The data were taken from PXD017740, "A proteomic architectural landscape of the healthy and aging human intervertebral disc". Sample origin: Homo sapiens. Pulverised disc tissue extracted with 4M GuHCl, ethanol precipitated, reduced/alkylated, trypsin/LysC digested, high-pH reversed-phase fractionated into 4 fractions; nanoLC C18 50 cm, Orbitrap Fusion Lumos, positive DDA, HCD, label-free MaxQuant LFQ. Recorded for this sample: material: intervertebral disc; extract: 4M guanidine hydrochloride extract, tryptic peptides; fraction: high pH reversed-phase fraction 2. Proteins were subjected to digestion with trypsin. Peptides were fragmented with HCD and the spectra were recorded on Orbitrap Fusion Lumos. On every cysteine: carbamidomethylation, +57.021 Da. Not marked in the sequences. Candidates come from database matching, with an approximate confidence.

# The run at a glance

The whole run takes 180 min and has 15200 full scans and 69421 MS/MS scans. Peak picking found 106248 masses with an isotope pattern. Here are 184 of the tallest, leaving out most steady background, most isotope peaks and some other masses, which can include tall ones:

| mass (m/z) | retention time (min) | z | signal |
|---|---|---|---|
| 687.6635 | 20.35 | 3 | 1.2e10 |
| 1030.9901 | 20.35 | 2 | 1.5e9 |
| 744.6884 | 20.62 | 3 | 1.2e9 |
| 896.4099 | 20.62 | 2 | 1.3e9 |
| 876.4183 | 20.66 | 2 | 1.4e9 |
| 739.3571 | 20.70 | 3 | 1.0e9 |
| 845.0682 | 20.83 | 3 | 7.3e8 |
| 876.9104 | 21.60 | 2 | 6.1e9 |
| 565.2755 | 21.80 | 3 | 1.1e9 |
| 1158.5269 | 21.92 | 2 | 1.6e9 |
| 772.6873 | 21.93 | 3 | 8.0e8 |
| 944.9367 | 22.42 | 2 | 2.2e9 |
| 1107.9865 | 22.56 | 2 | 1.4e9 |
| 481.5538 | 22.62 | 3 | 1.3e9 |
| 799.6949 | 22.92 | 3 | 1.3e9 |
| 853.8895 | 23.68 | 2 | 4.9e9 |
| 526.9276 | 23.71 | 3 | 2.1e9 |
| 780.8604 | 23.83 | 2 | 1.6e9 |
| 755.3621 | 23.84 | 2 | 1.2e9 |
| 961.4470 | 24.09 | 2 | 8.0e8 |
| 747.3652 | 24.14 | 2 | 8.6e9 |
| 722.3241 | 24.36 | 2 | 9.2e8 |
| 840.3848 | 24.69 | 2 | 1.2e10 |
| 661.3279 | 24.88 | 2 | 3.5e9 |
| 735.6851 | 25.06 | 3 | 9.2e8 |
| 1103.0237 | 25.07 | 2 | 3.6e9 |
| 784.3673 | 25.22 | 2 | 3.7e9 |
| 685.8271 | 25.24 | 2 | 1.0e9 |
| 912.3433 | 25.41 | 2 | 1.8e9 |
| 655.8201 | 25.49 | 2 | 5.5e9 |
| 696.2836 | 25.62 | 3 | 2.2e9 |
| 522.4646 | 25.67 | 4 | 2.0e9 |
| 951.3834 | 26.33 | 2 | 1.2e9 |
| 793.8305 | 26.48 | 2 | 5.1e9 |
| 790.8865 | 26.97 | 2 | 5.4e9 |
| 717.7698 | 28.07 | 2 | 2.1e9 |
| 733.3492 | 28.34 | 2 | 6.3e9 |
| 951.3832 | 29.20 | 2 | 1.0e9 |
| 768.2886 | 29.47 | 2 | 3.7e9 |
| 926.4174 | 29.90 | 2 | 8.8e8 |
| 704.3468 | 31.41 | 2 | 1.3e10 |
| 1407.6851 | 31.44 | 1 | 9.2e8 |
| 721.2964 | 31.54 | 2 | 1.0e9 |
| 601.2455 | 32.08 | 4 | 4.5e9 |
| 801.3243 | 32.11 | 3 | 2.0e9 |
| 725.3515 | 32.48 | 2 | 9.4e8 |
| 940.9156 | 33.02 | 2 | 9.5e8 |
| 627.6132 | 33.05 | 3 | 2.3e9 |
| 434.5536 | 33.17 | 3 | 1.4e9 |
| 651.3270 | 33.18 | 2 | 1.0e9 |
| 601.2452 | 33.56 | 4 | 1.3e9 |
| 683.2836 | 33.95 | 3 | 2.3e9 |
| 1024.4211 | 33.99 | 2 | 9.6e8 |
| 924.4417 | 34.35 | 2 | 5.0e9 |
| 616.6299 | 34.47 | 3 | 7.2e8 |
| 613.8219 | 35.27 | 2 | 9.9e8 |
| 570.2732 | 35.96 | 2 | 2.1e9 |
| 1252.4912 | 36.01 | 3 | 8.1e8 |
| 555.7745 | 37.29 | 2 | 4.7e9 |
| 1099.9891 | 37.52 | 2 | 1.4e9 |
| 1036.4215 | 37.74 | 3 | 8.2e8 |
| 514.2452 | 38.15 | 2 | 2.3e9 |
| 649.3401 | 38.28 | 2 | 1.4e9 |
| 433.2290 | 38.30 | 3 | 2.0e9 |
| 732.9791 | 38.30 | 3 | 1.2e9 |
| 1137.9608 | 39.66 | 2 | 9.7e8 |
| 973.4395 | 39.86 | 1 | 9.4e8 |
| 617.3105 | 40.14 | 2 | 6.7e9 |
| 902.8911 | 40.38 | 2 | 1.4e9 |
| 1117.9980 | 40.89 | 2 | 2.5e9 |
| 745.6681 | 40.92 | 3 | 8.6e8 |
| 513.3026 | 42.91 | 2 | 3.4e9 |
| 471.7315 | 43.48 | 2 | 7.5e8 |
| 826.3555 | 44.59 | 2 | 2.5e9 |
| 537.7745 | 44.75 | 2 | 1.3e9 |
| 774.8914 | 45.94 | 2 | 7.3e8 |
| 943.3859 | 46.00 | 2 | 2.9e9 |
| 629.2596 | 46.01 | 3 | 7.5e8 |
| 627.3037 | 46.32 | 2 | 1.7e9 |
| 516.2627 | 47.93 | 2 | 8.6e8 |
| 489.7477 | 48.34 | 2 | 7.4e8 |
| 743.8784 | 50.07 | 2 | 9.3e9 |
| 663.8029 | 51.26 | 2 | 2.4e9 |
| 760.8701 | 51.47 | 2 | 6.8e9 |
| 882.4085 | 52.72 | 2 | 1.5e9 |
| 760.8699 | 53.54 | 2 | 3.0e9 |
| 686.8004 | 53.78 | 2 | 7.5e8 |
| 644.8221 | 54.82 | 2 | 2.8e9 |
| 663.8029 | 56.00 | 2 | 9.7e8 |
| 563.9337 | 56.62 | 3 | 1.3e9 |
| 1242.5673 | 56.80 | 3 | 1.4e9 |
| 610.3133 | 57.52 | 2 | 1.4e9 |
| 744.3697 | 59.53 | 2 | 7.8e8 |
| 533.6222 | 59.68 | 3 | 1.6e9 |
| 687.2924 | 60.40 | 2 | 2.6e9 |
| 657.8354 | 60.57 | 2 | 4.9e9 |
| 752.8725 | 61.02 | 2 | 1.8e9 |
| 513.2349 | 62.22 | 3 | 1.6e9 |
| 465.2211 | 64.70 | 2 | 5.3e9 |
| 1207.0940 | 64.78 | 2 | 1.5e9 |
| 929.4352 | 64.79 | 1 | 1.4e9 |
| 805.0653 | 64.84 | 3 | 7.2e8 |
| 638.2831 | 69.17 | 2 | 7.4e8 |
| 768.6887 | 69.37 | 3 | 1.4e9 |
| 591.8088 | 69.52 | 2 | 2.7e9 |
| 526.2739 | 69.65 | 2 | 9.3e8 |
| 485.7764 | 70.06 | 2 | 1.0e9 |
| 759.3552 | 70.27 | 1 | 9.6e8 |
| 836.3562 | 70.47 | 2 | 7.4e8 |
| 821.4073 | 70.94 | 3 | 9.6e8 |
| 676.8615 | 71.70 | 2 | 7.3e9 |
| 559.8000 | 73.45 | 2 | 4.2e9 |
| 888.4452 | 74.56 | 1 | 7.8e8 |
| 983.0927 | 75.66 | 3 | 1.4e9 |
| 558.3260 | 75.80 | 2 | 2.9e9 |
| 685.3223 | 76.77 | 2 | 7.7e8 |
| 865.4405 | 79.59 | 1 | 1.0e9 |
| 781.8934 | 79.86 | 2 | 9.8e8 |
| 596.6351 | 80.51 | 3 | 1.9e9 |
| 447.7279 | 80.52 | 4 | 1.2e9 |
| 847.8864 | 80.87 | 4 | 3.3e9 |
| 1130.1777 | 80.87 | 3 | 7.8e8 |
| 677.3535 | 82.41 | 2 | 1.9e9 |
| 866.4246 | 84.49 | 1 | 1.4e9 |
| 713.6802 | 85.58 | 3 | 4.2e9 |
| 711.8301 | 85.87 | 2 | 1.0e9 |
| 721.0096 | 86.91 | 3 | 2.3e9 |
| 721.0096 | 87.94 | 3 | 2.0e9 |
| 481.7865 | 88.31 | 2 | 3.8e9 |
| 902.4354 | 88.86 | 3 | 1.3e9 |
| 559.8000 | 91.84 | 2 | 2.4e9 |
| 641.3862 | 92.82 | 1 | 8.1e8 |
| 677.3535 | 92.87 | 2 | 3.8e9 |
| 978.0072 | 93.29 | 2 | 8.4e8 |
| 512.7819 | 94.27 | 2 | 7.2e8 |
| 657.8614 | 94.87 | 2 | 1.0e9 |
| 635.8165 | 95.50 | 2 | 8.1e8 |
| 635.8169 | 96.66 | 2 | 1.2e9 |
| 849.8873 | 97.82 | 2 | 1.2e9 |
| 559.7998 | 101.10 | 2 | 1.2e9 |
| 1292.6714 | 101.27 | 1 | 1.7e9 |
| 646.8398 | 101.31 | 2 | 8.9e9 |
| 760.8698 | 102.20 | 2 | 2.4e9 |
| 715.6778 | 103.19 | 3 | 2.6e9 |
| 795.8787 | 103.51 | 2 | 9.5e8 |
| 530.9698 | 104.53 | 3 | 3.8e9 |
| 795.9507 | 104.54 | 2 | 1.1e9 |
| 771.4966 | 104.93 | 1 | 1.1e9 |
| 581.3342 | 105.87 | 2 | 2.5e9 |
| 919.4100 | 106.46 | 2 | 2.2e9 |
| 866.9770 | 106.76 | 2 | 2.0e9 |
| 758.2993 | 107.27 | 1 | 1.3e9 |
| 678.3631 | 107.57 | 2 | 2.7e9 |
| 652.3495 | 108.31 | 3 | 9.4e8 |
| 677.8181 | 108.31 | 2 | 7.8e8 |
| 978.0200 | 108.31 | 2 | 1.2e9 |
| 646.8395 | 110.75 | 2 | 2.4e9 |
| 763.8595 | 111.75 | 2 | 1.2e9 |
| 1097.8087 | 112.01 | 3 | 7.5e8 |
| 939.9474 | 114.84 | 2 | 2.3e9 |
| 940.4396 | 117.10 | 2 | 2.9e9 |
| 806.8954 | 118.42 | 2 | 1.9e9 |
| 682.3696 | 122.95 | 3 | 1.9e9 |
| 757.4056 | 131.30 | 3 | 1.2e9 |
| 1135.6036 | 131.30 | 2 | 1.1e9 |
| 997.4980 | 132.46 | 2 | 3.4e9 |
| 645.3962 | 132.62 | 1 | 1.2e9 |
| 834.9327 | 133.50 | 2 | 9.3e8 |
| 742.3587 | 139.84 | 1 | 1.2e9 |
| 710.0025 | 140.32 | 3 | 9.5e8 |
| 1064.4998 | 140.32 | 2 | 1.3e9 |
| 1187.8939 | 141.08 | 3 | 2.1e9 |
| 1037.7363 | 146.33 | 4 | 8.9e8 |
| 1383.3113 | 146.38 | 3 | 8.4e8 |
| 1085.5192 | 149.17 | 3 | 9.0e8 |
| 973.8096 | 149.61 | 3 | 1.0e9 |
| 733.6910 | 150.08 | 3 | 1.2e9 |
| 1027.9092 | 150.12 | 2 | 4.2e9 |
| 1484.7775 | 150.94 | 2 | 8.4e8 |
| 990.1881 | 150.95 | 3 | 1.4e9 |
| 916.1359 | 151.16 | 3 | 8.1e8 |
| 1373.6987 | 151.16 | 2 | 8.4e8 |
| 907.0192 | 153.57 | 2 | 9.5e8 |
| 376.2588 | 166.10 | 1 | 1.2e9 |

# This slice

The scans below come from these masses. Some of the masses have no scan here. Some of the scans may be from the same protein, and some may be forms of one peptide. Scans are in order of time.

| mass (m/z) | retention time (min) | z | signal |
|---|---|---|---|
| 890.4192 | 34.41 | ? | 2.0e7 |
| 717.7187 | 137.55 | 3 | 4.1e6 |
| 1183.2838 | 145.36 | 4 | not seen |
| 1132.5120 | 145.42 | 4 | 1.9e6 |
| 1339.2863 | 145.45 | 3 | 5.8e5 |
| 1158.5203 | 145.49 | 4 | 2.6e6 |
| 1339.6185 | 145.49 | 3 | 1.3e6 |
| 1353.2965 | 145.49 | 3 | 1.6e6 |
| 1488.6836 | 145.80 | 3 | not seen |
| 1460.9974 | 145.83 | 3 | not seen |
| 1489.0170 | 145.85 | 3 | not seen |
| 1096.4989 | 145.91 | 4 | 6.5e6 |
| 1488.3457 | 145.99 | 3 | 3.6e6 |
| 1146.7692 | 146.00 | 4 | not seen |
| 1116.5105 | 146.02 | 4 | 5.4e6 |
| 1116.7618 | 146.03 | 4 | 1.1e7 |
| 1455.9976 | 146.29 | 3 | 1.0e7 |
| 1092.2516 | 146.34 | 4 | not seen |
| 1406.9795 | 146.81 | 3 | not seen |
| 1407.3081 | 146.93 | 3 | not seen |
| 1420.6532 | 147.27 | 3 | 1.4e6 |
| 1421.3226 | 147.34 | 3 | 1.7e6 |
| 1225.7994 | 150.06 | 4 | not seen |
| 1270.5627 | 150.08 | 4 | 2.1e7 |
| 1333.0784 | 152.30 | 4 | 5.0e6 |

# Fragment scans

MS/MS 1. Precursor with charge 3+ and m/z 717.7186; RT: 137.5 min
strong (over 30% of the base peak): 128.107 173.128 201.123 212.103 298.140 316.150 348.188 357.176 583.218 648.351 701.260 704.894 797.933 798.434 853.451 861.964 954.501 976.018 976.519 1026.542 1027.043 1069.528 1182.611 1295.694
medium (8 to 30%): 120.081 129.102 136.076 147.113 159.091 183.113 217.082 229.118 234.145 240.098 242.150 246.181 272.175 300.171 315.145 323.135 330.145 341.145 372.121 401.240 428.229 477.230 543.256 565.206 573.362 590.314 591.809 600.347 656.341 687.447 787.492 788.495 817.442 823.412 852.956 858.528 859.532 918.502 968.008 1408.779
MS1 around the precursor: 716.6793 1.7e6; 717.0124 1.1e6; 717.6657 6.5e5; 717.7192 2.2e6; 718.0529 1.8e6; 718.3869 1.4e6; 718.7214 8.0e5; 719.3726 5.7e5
Peak annotations:
y1 +K: 147.113
y2 +S: 234.145
y3 +N: 348.188
y4 +E: 477.230
y5 +L: 590.314
y7 +NL: 817.442
y8 +H: 954.501
y9 +D: 1069.528
y10 +L: 1182.611
y10(2+): 591.809
y11 +I: 1295.694
y11(2+): 648.351
y12 +L: 1408.779
y12(2+): 704.894
y13(2+) +W: 797.933
y14(2+) +Q: 861.964
y15(2+) +L: 918.502
y16(2+) +D: 976.018
y17(2+) +T: 1026.542
b2 +VT: 201.123
b3 +D: 316.150
y1-H2O: 129.102
y14-H2O(2+): 852.956
y14-NH3(2+): 853.451
b2-H2O: 183.113
b3-H2O: 298.140
a2: 173.128
internal TD: 217.082
internal DL: 229.118
internal LQ: 242.150
internal WL-CO: 272.175
internal WL: 300.171
internal QW: 315.145
internal DLQ: 357.176
internal LQW: 428.229
internal DLQW: 543.256
immonium W: 159.091
y13(2+) isotope: 798.434
y16(2+) isotope: 976.519
y17(2+) isotope: 1027.043
ID: VTDLQWLILDHNLLENSK, high, 99%
Protein: Lumican (LUM, P51884)

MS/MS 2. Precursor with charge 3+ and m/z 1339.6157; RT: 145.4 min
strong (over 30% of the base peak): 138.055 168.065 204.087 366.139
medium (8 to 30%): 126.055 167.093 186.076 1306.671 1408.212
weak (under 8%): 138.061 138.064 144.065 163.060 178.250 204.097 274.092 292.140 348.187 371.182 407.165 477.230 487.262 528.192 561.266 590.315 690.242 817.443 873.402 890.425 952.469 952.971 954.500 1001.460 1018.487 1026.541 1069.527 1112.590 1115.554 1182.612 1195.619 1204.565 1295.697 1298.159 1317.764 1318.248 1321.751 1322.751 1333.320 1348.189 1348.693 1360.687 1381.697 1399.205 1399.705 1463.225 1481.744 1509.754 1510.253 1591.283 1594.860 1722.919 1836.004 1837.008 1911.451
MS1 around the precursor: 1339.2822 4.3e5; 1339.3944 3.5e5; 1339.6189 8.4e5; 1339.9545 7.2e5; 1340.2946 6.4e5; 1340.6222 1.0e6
Peak annotations:
y3 +NSK: 348.187
y4 +E: 477.230
y5 +L: 590.315
y7 +NL: 817.443
y8 +H: 954.500
y9 +D: 1069.527
y10 +L: 1182.612
y11 +I: 1295.697
y13 +WL: 1594.860
y14 +Q: 1722.919
y15 +L: 1836.004
y17(2+) +TD: 1026.541
b5: 561.266
b8 +TDL: 890.425
b9 +Q: 1018.487
b10 +W: 1204.565
b8-NH3: 873.402
b9-NH3: 1001.460
oxonium HexNAc fragment: 138.055
oxonium HexNAc fragment: 144.065
oxonium HexNAc-2H2O: 168.065
oxonium HexNAc-H2O: 186.076
oxonium HexNAc: 204.087
oxonium HexHexNAc: 366.139
oxonium Hex2HexNAc: 528.192
Y0(2+): 1306.671
Y1(2+): 1408.212
Y2(2+): 1509.754
Y2(2+) isotope: 1510.253
y15 isotope: 1837.008
ID: AFENVTDLQWLILDHNLLENSK, glycosylated (about 1403 Da of glycan, composition uncertain), taking the precursor as the M+1 isotope peak, fairly high, 90%
Protein: Lumican (LUM, P51884)

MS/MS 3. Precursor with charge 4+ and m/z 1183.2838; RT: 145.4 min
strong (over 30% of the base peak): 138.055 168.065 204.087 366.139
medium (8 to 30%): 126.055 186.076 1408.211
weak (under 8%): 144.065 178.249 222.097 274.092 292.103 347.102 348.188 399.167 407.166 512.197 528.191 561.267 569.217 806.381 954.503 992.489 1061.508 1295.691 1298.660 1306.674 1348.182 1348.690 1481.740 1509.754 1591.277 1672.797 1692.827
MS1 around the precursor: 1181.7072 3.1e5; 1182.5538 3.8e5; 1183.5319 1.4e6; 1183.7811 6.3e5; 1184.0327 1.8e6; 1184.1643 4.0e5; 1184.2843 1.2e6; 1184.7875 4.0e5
Peak annotations: none
ID: no confident match

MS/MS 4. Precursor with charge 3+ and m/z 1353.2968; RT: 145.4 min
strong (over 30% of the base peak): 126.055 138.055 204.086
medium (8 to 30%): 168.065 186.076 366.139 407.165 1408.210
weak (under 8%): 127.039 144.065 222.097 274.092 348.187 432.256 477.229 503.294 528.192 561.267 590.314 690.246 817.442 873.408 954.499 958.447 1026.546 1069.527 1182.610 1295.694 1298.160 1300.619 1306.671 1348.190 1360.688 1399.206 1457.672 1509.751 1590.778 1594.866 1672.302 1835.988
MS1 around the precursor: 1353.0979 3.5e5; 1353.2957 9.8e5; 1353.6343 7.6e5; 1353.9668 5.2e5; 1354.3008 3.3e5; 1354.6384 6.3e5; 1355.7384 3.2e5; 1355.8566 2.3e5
Peak annotations:
y3 +NSK: 348.187
y4 +E: 477.229
y5 +L: 590.314
y7 +NL: 817.442
y8 +H: 954.499
y9 +D: 1069.527
y10 +L: 1182.610
y11 +I: 1295.694
y13 +WL: 1594.866
y15 +LQ: 1835.988
y17(2+) +TD: 1026.546
b5: 561.267
b11-NH3: 1300.619
oxonium HexNAc fragment: 138.055
oxonium HexNAc fragment: 144.065
oxonium HexNAc-2H2O: 168.065
oxonium HexNAc-H2O: 186.076
oxonium HexNAc: 204.086
oxonium HexHexNAc: 366.139
oxonium Hex2HexNAc: 528.192
Y0(2+): 1306.671
Y1(2+): 1408.210
Y2(2+): 1509.751
Y3(2+): 1590.778
ID: AFENVTDLQWLILDHNLLENSK plus an N-glycan near 1445 Da; its composition is open, taking the precursor as the M+1 isotope peak, fairly high, 90%
Protein: Lumican (LUM, P51884)

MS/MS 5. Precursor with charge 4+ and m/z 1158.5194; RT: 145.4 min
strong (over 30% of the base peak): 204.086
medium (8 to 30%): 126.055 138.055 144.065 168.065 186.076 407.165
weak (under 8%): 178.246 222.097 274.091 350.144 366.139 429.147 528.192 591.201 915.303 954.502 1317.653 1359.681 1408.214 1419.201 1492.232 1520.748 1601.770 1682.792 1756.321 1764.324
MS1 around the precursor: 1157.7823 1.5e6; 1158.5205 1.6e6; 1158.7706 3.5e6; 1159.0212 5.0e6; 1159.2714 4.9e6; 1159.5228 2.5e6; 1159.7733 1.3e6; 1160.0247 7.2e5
Peak annotations: none
ID: unknown

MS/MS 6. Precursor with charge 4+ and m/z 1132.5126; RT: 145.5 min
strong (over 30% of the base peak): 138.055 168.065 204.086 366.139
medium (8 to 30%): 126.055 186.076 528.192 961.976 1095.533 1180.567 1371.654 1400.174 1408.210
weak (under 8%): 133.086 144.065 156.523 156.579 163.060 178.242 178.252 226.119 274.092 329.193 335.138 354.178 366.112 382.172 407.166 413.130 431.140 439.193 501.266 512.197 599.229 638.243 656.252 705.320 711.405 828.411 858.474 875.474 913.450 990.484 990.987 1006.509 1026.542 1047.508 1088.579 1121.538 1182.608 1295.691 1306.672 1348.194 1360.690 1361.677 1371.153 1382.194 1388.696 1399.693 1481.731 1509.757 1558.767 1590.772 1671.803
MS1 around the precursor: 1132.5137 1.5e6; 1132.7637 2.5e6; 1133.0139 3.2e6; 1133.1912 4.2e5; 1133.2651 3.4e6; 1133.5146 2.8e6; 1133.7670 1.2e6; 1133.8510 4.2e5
Peak annotations: none
ID: unassigned

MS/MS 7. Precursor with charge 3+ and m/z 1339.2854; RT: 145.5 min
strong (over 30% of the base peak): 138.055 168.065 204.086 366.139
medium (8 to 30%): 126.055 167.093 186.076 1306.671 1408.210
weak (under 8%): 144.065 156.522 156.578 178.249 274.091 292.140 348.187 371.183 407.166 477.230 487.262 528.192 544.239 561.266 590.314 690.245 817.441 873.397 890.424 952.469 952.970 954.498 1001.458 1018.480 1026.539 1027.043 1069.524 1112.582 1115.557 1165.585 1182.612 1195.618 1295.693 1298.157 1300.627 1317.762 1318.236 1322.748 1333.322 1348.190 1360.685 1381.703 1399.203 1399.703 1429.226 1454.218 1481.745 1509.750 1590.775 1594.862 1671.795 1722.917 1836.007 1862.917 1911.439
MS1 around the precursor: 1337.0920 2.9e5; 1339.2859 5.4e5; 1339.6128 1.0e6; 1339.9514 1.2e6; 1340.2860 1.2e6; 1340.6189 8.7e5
Peak annotations:
y3 +NSK: 348.187
y4 +E: 477.230
y5 +L: 590.314
y7 +NL: 817.441
y8 +H: 954.498
y9 +D: 1069.524
y10 +L: 1182.612
y11 +I: 1295.693
y13 +WL: 1594.862
y14 +Q: 1722.917
y15 +L: 1836.007
y17(2+) +TD: 1026.539
b5: 561.266
b8 +TDL: 890.424
b9 +Q: 1018.480
y10-NH3: 1165.585
b5-NH3: 544.239
b8-NH3: 873.397
b9-NH3: 1001.458
b11-NH3: 1300.627
oxonium HexNAc fragment: 138.055
oxonium HexNAc fragment: 144.065
oxonium HexNAc-2H2O: 168.065
oxonium HexNAc-H2O: 186.076
oxonium HexNAc: 204.086
oxonium HexHexNAc: 366.139
oxonium Hex2HexNAc: 528.192
Y0(2+): 1306.671
Y1(2+): 1408.210
Y2(2+): 1509.750
Y3(2+): 1590.775
Y4(2+): 1671.795
y17(2+) isotope: 1027.043
ID: AFENVTDLQWLILDHNLLENSK plus an N-glycan near 1404 Da; its composition is open, fairly high, 90%
Protein: Lumican (LUM, P51884)

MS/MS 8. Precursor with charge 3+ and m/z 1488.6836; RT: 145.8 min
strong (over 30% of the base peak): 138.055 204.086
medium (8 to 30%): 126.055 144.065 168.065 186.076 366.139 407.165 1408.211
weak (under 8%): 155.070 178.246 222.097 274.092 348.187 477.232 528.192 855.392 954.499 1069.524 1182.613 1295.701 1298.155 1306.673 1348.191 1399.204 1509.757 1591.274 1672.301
Peak annotations:
y3 +NSK: 348.187
y4 +E: 477.232
y8: 954.499
y9 +D: 1069.524
y10 +L: 1182.613
y11 +I: 1295.701
oxonium HexNAc fragment: 138.055
oxonium HexNAc fragment: 144.065
oxonium HexNAc-2H2O: 168.065
oxonium HexNAc-H2O: 186.076
oxonium HexNAc: 204.086
oxonium HexHexNAc: 366.139
oxonium Hex2HexNAc: 528.192
Y0(2+): 1306.673
Y1(2+): 1408.211
Y2(2+): 1509.757
ID: AFENVTDLQWLILDHNLLENSK plus an N-glycan near 1851 Da; its composition is open, taking the precursor as the M+1 isotope peak, fairly high, 90%
Protein: Lumican (LUM, P51884)

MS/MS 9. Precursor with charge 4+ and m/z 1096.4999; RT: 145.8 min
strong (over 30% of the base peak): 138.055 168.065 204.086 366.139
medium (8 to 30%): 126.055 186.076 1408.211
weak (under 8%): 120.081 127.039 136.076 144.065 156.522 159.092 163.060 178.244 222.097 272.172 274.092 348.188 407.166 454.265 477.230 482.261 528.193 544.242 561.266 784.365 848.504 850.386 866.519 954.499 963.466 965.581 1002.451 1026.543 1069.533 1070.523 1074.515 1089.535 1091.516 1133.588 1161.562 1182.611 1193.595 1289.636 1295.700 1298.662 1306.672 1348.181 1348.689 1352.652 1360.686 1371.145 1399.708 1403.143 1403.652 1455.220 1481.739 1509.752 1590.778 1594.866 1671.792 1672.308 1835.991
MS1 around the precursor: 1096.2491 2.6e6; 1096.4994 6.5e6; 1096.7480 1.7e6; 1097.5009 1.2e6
Peak annotations:
y3 +NSK: 348.188
y4 +E: 477.230
y8: 954.499
y9 +D: 1069.533
y10 +L: 1182.611
y11 +I: 1295.700
y13 +WL: 1594.866
y15 +LQ: 1835.991
y17(2+) +TD: 1026.543
b5: 561.266
b5-NH3: 544.242
oxonium HexNAc fragment: 138.055
oxonium HexNAc fragment: 144.065
oxonium HexNAc-2H2O: 168.065
oxonium HexNAc-H2O: 186.076
oxonium HexNAc: 204.086
oxonium HexHexNAc: 366.139
oxonium Hex2HexNAc: 528.193
Y0(2+): 1306.672
Y1(2+): 1408.211
Y2(2+): 1509.752
Y3(2+): 1590.778
Y4(2+): 1671.792
immonium F: 120.081
immonium W: 159.092
ID: AFENVTDLQWLILDHNLLENSK, glycosylated (about 1769 Da of glycan, composition uncertain), taking the precursor as the M+2 isotope peak, fairly high, 90%
Protein: Lumican (LUM, P51884)

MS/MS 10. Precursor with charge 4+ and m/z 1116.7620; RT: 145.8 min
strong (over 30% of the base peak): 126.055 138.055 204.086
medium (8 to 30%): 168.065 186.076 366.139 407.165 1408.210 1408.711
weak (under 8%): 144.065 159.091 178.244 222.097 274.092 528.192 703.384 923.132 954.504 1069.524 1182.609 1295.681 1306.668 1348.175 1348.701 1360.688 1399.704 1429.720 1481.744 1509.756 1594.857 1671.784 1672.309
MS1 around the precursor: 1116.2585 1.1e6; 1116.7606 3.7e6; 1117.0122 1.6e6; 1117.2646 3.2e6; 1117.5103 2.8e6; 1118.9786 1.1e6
Peak annotations:
y8: 954.504
y9 +D: 1069.524
y10 +L: 1182.609
y11 +I: 1295.681
y13 +WL: 1594.857
oxonium HexNAc fragment: 138.055
oxonium HexNAc fragment: 144.065
oxonium HexNAc-2H2O: 168.065
oxonium HexNAc-H2O: 186.076
oxonium HexNAc: 204.086
oxonium HexHexNAc: 366.139
oxonium Hex2HexNAc: 528.192
Y0(2+): 1306.668
Y1(2+): 1408.210
Y2(2+): 1509.756
immonium W: 159.091
Y1(2+) isotope: 1408.711
ID: AFENVTDLQWLILDHNLLENSK with an N-glycan of about 1851 Da, composition not settled, taking the precursor as the M+1 isotope peak, fairly high, 90%
Protein: Lumican (LUM, P51884)

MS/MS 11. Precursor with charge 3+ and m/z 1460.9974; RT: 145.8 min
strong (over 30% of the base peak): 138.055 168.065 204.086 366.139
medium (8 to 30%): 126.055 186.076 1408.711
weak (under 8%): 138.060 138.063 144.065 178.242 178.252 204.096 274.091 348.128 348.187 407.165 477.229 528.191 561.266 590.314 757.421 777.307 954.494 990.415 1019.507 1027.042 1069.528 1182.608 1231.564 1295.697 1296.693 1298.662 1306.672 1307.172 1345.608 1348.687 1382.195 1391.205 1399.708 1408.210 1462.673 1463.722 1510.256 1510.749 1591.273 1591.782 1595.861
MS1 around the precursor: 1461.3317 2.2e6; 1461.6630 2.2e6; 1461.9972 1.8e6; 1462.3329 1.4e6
Peak annotations:
y3 +NSK: 348.187
y4 +E: 477.229
y5 +L: 590.314
y8 +HNL: 954.494
y9 +D: 1069.528
y10 +L: 1182.608
y11 +I: 1295.697
b5: 561.266
oxonium HexNAc fragment: 138.055
oxonium HexNAc fragment: 144.065
oxonium HexNAc-2H2O: 168.065
oxonium HexNAc-H2O: 186.076
oxonium HexNAc: 204.086
oxonium HexHexNAc: 366.139
oxonium Hex2HexNAc: 528.191
Y0(2+): 1306.672
Y1(2+): 1408.210
ID: AFENVTDLQWLILDHNLLENSK plus an N-glycan near 1769 Da; its composition is open, fairly high, 90%
Protein: Lumican (LUM, P51884)

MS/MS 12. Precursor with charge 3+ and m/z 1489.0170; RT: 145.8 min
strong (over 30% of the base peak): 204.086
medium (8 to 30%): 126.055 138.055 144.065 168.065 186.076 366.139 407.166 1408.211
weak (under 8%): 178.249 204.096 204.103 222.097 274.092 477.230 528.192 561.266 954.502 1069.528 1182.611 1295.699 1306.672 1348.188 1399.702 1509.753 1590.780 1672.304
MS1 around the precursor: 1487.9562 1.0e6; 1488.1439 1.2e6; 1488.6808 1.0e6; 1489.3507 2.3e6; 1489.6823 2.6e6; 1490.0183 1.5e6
Peak annotations:
y4: 477.230
y8: 954.502
y9 +D: 1069.528
y10 +L: 1182.611
y11 +I: 1295.699
b5: 561.266
oxonium HexNAc fragment: 138.055
oxonium HexNAc fragment: 144.065
oxonium HexNAc-2H2O: 168.065
oxonium HexNAc-H2O: 186.076
oxonium HexNAc: 204.086
oxonium HexHexNAc: 366.139
oxonium Hex2HexNAc: 528.192
Y0(2+): 1306.672
Y1(2+): 1408.211
Y2(2+): 1509.753
Y3(2+): 1590.780
ID: AFENVTDLQWLILDHNLLENSK, glycosylated (about 1851 Da of glycan, composition uncertain), taking the precursor as the M+2 isotope peak, fairly high, 90%
Protein: Lumican (LUM, P51884)

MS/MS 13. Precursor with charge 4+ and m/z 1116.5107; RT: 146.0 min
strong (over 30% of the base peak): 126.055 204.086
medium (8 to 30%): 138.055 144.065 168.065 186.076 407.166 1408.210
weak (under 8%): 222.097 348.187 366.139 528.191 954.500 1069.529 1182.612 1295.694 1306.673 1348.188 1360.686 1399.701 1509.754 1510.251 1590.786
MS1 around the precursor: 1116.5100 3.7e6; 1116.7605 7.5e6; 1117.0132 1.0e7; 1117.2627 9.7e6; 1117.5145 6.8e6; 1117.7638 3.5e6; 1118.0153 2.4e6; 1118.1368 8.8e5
Peak annotations:
y3 +NSK: 348.187
y8: 954.500
y9 +D: 1069.529
y10 +L: 1182.612
y11 +I: 1295.694
oxonium HexNAc fragment: 138.055
oxonium HexNAc fragment: 144.065
oxonium HexNAc-2H2O: 168.065
oxonium HexNAc-H2O: 186.076
oxonium HexNAc: 204.086
oxonium HexHexNAc: 366.139
oxonium Hex2HexNAc: 528.191
Y0(2+): 1306.673
Y1(2+): 1408.210
Y2(2+): 1509.754
Y3(2+): 1590.786
Y2(2+) isotope: 1510.251
ID: AFENVTDLQWLILDHNLLENSK plus an N-glycan near 1851 Da; its composition is open, fairly high, 90%
Protein: Lumican (LUM, P51884)

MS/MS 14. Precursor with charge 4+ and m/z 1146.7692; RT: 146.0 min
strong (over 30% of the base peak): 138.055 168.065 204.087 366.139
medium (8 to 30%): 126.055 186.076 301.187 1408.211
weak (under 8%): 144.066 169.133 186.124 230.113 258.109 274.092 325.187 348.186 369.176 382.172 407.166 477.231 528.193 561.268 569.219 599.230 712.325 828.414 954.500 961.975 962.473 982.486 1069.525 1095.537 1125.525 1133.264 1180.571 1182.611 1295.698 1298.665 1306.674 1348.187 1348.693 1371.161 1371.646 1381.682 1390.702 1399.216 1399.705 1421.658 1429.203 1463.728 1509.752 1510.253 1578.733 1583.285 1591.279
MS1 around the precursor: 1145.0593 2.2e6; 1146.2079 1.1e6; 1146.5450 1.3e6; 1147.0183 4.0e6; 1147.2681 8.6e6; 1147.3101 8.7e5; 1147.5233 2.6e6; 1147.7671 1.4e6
Peak annotations:
y3 +NSK: 348.186
y4 +E: 477.231
y8: 954.500
y9 +D: 1069.525
y10 +L: 1182.611
y11 +I: 1295.698
b5: 561.268
y4-H2O(2+): 230.113
oxonium HexNAc fragment: 138.055
oxonium HexNAc fragment: 144.066
oxonium HexNAc-2H2O: 168.065
oxonium HexNAc-H2O: 186.076
oxonium HexNAc: 204.087
oxonium HexHexNAc: 366.139
oxonium Hex2HexNAc: 528.193
Y0(2+): 1306.674
Y1(2+): 1408.211
Y2(2+): 1509.752
Y2(2+) isotope: 1510.253
ID: AFENVTDLQWLILDHNLLENSK, glycosylated (about 1972 Da of glycan, composition uncertain), fairly high, 90%
Protein: Lumican (LUM, P51884)

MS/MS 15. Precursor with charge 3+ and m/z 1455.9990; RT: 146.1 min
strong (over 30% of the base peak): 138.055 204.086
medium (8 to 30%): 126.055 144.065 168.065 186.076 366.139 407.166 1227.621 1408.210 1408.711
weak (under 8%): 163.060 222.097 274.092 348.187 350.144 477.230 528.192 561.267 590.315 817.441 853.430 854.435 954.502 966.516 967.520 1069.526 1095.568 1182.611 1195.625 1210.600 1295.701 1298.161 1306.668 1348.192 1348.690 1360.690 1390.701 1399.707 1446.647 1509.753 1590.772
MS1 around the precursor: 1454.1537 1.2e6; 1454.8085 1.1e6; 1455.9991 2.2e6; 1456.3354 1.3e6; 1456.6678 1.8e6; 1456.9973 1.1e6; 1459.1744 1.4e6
Peak annotations:
y3 +NSK: 348.187
y4 +E: 477.230
y5 +L: 590.315
y7 +NL: 817.441
y8 +H: 954.502
y9 +D: 1069.526
y10 +L: 1182.611
y11 +I: 1295.701
b5: 561.267
oxonium HexNAc fragment: 138.055
oxonium HexNAc fragment: 144.065
oxonium HexNAc-2H2O: 168.065
oxonium HexNAc-H2O: 186.076
oxonium HexNAc: 204.086
oxonium HexHexNAc: 366.139
oxonium Hex2HexNAc: 528.192
Y0(2+): 1306.668
Y1(2+): 1408.210
Y2(2+): 1509.753
Y3(2+): 1590.772
Y1(2+) isotope: 1408.711
ID: AFENVTDLQWLILDHNLLENSK, glycosylated (about 1753 Da of glycan, composition uncertain), taking the precursor as the M+1 isotope peak, fairly high, 90%
Protein: Lumican (LUM, P51884)

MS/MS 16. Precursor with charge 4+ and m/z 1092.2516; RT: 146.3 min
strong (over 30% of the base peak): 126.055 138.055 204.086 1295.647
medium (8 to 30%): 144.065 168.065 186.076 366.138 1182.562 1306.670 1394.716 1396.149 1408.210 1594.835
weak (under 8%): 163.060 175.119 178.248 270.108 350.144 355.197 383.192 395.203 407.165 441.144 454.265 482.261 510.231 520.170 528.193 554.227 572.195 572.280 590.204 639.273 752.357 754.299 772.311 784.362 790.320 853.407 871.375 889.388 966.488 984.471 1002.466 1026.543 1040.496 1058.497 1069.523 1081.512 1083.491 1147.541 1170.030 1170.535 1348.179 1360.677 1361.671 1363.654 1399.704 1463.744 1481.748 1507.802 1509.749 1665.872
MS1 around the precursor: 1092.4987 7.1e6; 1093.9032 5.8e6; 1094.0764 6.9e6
Peak annotations: none
ID: none found

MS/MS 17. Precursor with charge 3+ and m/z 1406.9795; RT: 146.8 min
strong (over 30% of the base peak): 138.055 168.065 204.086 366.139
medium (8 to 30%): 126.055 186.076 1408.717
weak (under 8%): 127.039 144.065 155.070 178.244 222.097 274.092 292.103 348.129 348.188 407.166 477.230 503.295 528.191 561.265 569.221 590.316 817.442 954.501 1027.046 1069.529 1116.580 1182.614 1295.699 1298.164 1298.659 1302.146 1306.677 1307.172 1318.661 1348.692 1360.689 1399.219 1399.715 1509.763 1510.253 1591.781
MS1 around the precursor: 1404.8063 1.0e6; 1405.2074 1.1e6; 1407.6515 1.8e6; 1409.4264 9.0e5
Peak annotations:
y3 +NSK: 348.188
y4 +E: 477.230
y5 +L: 590.316
y7 +NL: 817.442
y8 +H: 954.501
y9 +D: 1069.529
y10 +L: 1182.614
y11 +I: 1295.699
b5: 561.265
oxonium HexNAc fragment: 138.055
oxonium HexNAc fragment: 144.065
oxonium HexNAc-2H2O: 168.065
oxonium HexNAc-H2O: 186.076
oxonium HexNAc: 204.086
oxonium HexHexNAc: 366.139
oxonium Hex2HexNAc: 528.191
Y0(2+): 1306.677
Y2(2+): 1509.763
Y0(2+) isotope: 1307.172
Y2(2+) isotope: 1510.253
ID: AFENVTDLQWLILDHNLLENSK carrying about 1607 Da of N-glycan of unsettled composition, fairly high, 90%
Protein: Lumican (LUM, P51884)

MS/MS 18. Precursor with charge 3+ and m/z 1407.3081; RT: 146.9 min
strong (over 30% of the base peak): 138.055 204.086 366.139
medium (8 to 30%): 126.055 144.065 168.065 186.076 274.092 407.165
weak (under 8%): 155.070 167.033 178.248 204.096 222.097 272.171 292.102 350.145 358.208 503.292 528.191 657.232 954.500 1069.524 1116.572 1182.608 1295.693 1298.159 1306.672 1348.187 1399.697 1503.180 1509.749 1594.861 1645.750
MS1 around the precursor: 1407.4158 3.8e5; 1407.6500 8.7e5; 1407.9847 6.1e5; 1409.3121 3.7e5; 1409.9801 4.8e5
Peak annotations:
y8: 954.500
y9 +D: 1069.524
y10 +L: 1182.608
y11 +I: 1295.693
y13 +WL: 1594.861
oxonium HexNAc fragment: 138.055
oxonium HexNAc fragment: 144.065
oxonium HexNAc-2H2O: 168.065
oxonium HexNAc-H2O: 186.076
oxonium HexNAc: 204.086
oxonium HexHexNAc: 366.139
oxonium Hex2HexNAc: 528.191
Y0(2+): 1306.672
Y2(2+): 1509.749
ID: AFENVTDLQWLILDHNLLENSK carrying about 1607 Da of N-glycan of unsettled composition, taking the precursor as the M+1 isotope peak, fairly high, 90%
Protein: Lumican (LUM, P51884)

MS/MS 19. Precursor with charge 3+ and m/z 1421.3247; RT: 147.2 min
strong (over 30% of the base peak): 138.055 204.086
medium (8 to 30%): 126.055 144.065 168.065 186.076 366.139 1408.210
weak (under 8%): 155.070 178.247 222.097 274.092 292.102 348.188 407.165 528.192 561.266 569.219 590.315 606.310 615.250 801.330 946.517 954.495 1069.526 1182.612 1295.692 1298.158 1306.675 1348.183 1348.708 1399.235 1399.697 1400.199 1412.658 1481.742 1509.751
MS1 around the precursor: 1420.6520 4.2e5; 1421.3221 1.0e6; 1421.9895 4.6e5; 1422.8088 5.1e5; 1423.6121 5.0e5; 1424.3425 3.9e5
Peak annotations:
y3 +NSK: 348.188
y5 +LE: 590.315
y8 +HNL: 954.495
y9 +D: 1069.526
y10 +L: 1182.612
y11 +I: 1295.692
b5: 561.266
oxonium HexNAc fragment: 138.055
oxonium HexNAc fragment: 144.065
oxonium HexNAc-2H2O: 168.065
oxonium HexNAc-H2O: 186.076
oxonium HexNAc: 204.086
oxonium HexHexNAc: 366.139
oxonium Hex2HexNAc: 528.192
Y0(2+): 1306.675
Y1(2+): 1408.210
Y2(2+): 1509.751
ID: AFENVTDLQWLILDHNLLENSK carrying about 1648 Da of N-glycan of unsettled composition, taking the precursor as the M+2 isotope peak, fairly high, 90%
Protein: Lumican (LUM, P51884)

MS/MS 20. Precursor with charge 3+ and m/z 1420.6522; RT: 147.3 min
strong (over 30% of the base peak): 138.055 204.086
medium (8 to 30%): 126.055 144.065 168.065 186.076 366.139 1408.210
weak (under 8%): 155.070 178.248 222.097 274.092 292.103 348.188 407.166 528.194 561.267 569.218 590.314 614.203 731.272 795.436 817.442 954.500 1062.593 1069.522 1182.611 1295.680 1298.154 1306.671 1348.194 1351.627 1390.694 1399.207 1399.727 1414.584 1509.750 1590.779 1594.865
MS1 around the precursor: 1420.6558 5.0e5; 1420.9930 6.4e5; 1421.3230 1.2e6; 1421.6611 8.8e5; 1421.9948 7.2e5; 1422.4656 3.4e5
Peak annotations:
y3 +NSK: 348.188
y5 +LE: 590.314
y7 +NL: 817.442
y8 +H: 954.500
y9 +D: 1069.522
y10 +L: 1182.611
y13 +WLI: 1594.865
b5: 561.267
oxonium HexNAc fragment: 138.055
oxonium HexNAc fragment: 144.065
oxonium HexNAc-2H2O: 168.065
oxonium HexNAc-H2O: 186.076
oxonium HexNAc: 204.086
oxonium HexHexNAc: 366.139
oxonium Hex2HexNAc: 528.194
Y0(2+): 1306.671
Y1(2+): 1408.210
Y2(2+): 1509.750
Y3(2+): 1590.779
ID: AFENVTDLQWLILDHNLLENSK, glycosylated (about 1648 Da of glycan, composition uncertain), fairly high, 90%
Protein: Lumican (LUM, P51884)

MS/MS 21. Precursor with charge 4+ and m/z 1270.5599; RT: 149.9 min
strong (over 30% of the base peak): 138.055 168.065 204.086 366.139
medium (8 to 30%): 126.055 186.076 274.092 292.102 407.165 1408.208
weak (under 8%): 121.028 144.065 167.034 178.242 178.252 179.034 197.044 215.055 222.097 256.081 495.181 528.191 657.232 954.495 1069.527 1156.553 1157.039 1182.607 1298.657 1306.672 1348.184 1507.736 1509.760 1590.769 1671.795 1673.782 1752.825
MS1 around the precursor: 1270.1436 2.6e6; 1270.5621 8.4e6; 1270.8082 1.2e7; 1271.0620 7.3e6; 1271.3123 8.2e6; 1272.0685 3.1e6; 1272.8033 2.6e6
Peak annotations: none
ID: not identified

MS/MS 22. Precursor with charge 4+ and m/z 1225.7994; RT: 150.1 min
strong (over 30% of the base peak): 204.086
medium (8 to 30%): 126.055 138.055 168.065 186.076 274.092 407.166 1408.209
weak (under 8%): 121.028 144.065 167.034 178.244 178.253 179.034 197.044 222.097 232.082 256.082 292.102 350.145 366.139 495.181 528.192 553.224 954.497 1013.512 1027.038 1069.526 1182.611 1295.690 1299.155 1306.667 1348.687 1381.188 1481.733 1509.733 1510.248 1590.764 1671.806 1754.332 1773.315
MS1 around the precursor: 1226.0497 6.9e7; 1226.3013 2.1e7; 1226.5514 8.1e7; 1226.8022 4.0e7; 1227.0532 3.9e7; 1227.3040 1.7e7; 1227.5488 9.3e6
Peak annotations: none
ID: none found

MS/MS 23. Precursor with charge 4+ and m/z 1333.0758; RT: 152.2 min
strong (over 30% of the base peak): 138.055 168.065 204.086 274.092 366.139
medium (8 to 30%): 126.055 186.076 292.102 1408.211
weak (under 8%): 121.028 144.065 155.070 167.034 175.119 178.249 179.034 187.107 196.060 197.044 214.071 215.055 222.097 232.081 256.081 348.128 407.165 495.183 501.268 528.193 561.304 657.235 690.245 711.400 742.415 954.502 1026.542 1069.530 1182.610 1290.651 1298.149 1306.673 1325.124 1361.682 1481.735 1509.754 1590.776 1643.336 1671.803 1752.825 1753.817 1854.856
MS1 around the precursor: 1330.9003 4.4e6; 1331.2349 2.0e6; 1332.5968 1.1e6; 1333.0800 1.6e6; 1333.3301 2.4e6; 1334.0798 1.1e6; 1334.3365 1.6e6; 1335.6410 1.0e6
Peak annotations: none
ID: not identified

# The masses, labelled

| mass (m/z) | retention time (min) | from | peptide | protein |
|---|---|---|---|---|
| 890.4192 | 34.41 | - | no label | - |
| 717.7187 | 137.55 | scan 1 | VTDLQWLILDHNLLENSK | LUM |
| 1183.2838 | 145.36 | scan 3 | no label | - |
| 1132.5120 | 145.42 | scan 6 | no label | - |
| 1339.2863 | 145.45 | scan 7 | AFENVTDLQWLILDHNLLENSK with an N-glycan of about 1404 Da, composition not settled | LUM |
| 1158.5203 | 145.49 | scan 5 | no label | - |
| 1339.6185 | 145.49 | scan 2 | AFENVTDLQWLILDHNLLENSK with an N-glycan of about 1403 Da, composition not settled, taking the precursor as the M+1 isotope peak | LUM |
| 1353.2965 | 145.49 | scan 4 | AFENVTDLQWLILDHNLLENSK, glycosylated (about 1445 Da of glycan, composition uncertain), taking the precursor as the M+1 isotope peak | LUM |
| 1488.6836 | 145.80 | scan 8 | AFENVTDLQWLILDHNLLENSK plus an N-glycan near 1851 Da; its composition is open, taking the precursor as the M+1 isotope peak | LUM |
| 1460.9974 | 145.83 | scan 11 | AFENVTDLQWLILDHNLLENSK plus an N-glycan near 1769 Da; its composition is open | LUM |
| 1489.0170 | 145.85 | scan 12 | AFENVTDLQWLILDHNLLENSK carrying about 1851 Da of N-glycan of unsettled composition, taking the precursor as the M+2 isotope peak | LUM |
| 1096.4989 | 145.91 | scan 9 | AFENVTDLQWLILDHNLLENSK with an N-glycan of about 1769 Da, composition not settled, taking the precursor as the M+2 isotope peak | LUM |
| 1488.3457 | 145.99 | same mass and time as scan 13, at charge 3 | AFENVTDLQWLILDHNLLENSK with an N-glycan of about 1851 Da, composition not settled | LUM |
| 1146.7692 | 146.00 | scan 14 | AFENVTDLQWLILDHNLLENSK, glycosylated (about 1972 Da of glycan, composition uncertain) | LUM |
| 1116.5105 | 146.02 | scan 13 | AFENVTDLQWLILDHNLLENSK carrying about 1851 Da of N-glycan of unsettled composition | LUM |
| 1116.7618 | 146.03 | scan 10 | AFENVTDLQWLILDHNLLENSK with an N-glycan of about 1851 Da, composition not settled, taking the precursor as the M+1 isotope peak | LUM |
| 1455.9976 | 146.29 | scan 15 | AFENVTDLQWLILDHNLLENSK carrying about 1753 Da of N-glycan of unsettled composition, taking the precursor as the M+1 isotope peak | LUM |
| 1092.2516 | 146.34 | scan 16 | no label | - |
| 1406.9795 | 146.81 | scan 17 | AFENVTDLQWLILDHNLLENSK plus an N-glycan near 1607 Da; its composition is open | LUM |
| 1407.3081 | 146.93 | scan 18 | AFENVTDLQWLILDHNLLENSK carrying about 1607 Da of N-glycan of unsettled composition, taking the precursor as the M+1 isotope peak | LUM |
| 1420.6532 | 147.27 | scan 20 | AFENVTDLQWLILDHNLLENSK with an N-glycan of about 1648 Da, composition not settled | LUM |
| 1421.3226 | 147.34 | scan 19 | AFENVTDLQWLILDHNLLENSK, glycosylated (about 1648 Da of glycan, composition uncertain), taking the precursor as the M+2 isotope peak | LUM |
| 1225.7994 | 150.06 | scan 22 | no label | - |
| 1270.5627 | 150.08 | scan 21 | no label | - |
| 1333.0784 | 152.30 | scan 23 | no label | - |

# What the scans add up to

- Scans 1, 2, 4, 7, 8, 9, 10, 11, 12, 13, 14, 15, 17, 18, 19 and 20: 2 peptides of Lumican (LUM, P51884). These scans cover residues 85-106 of its 338 residues.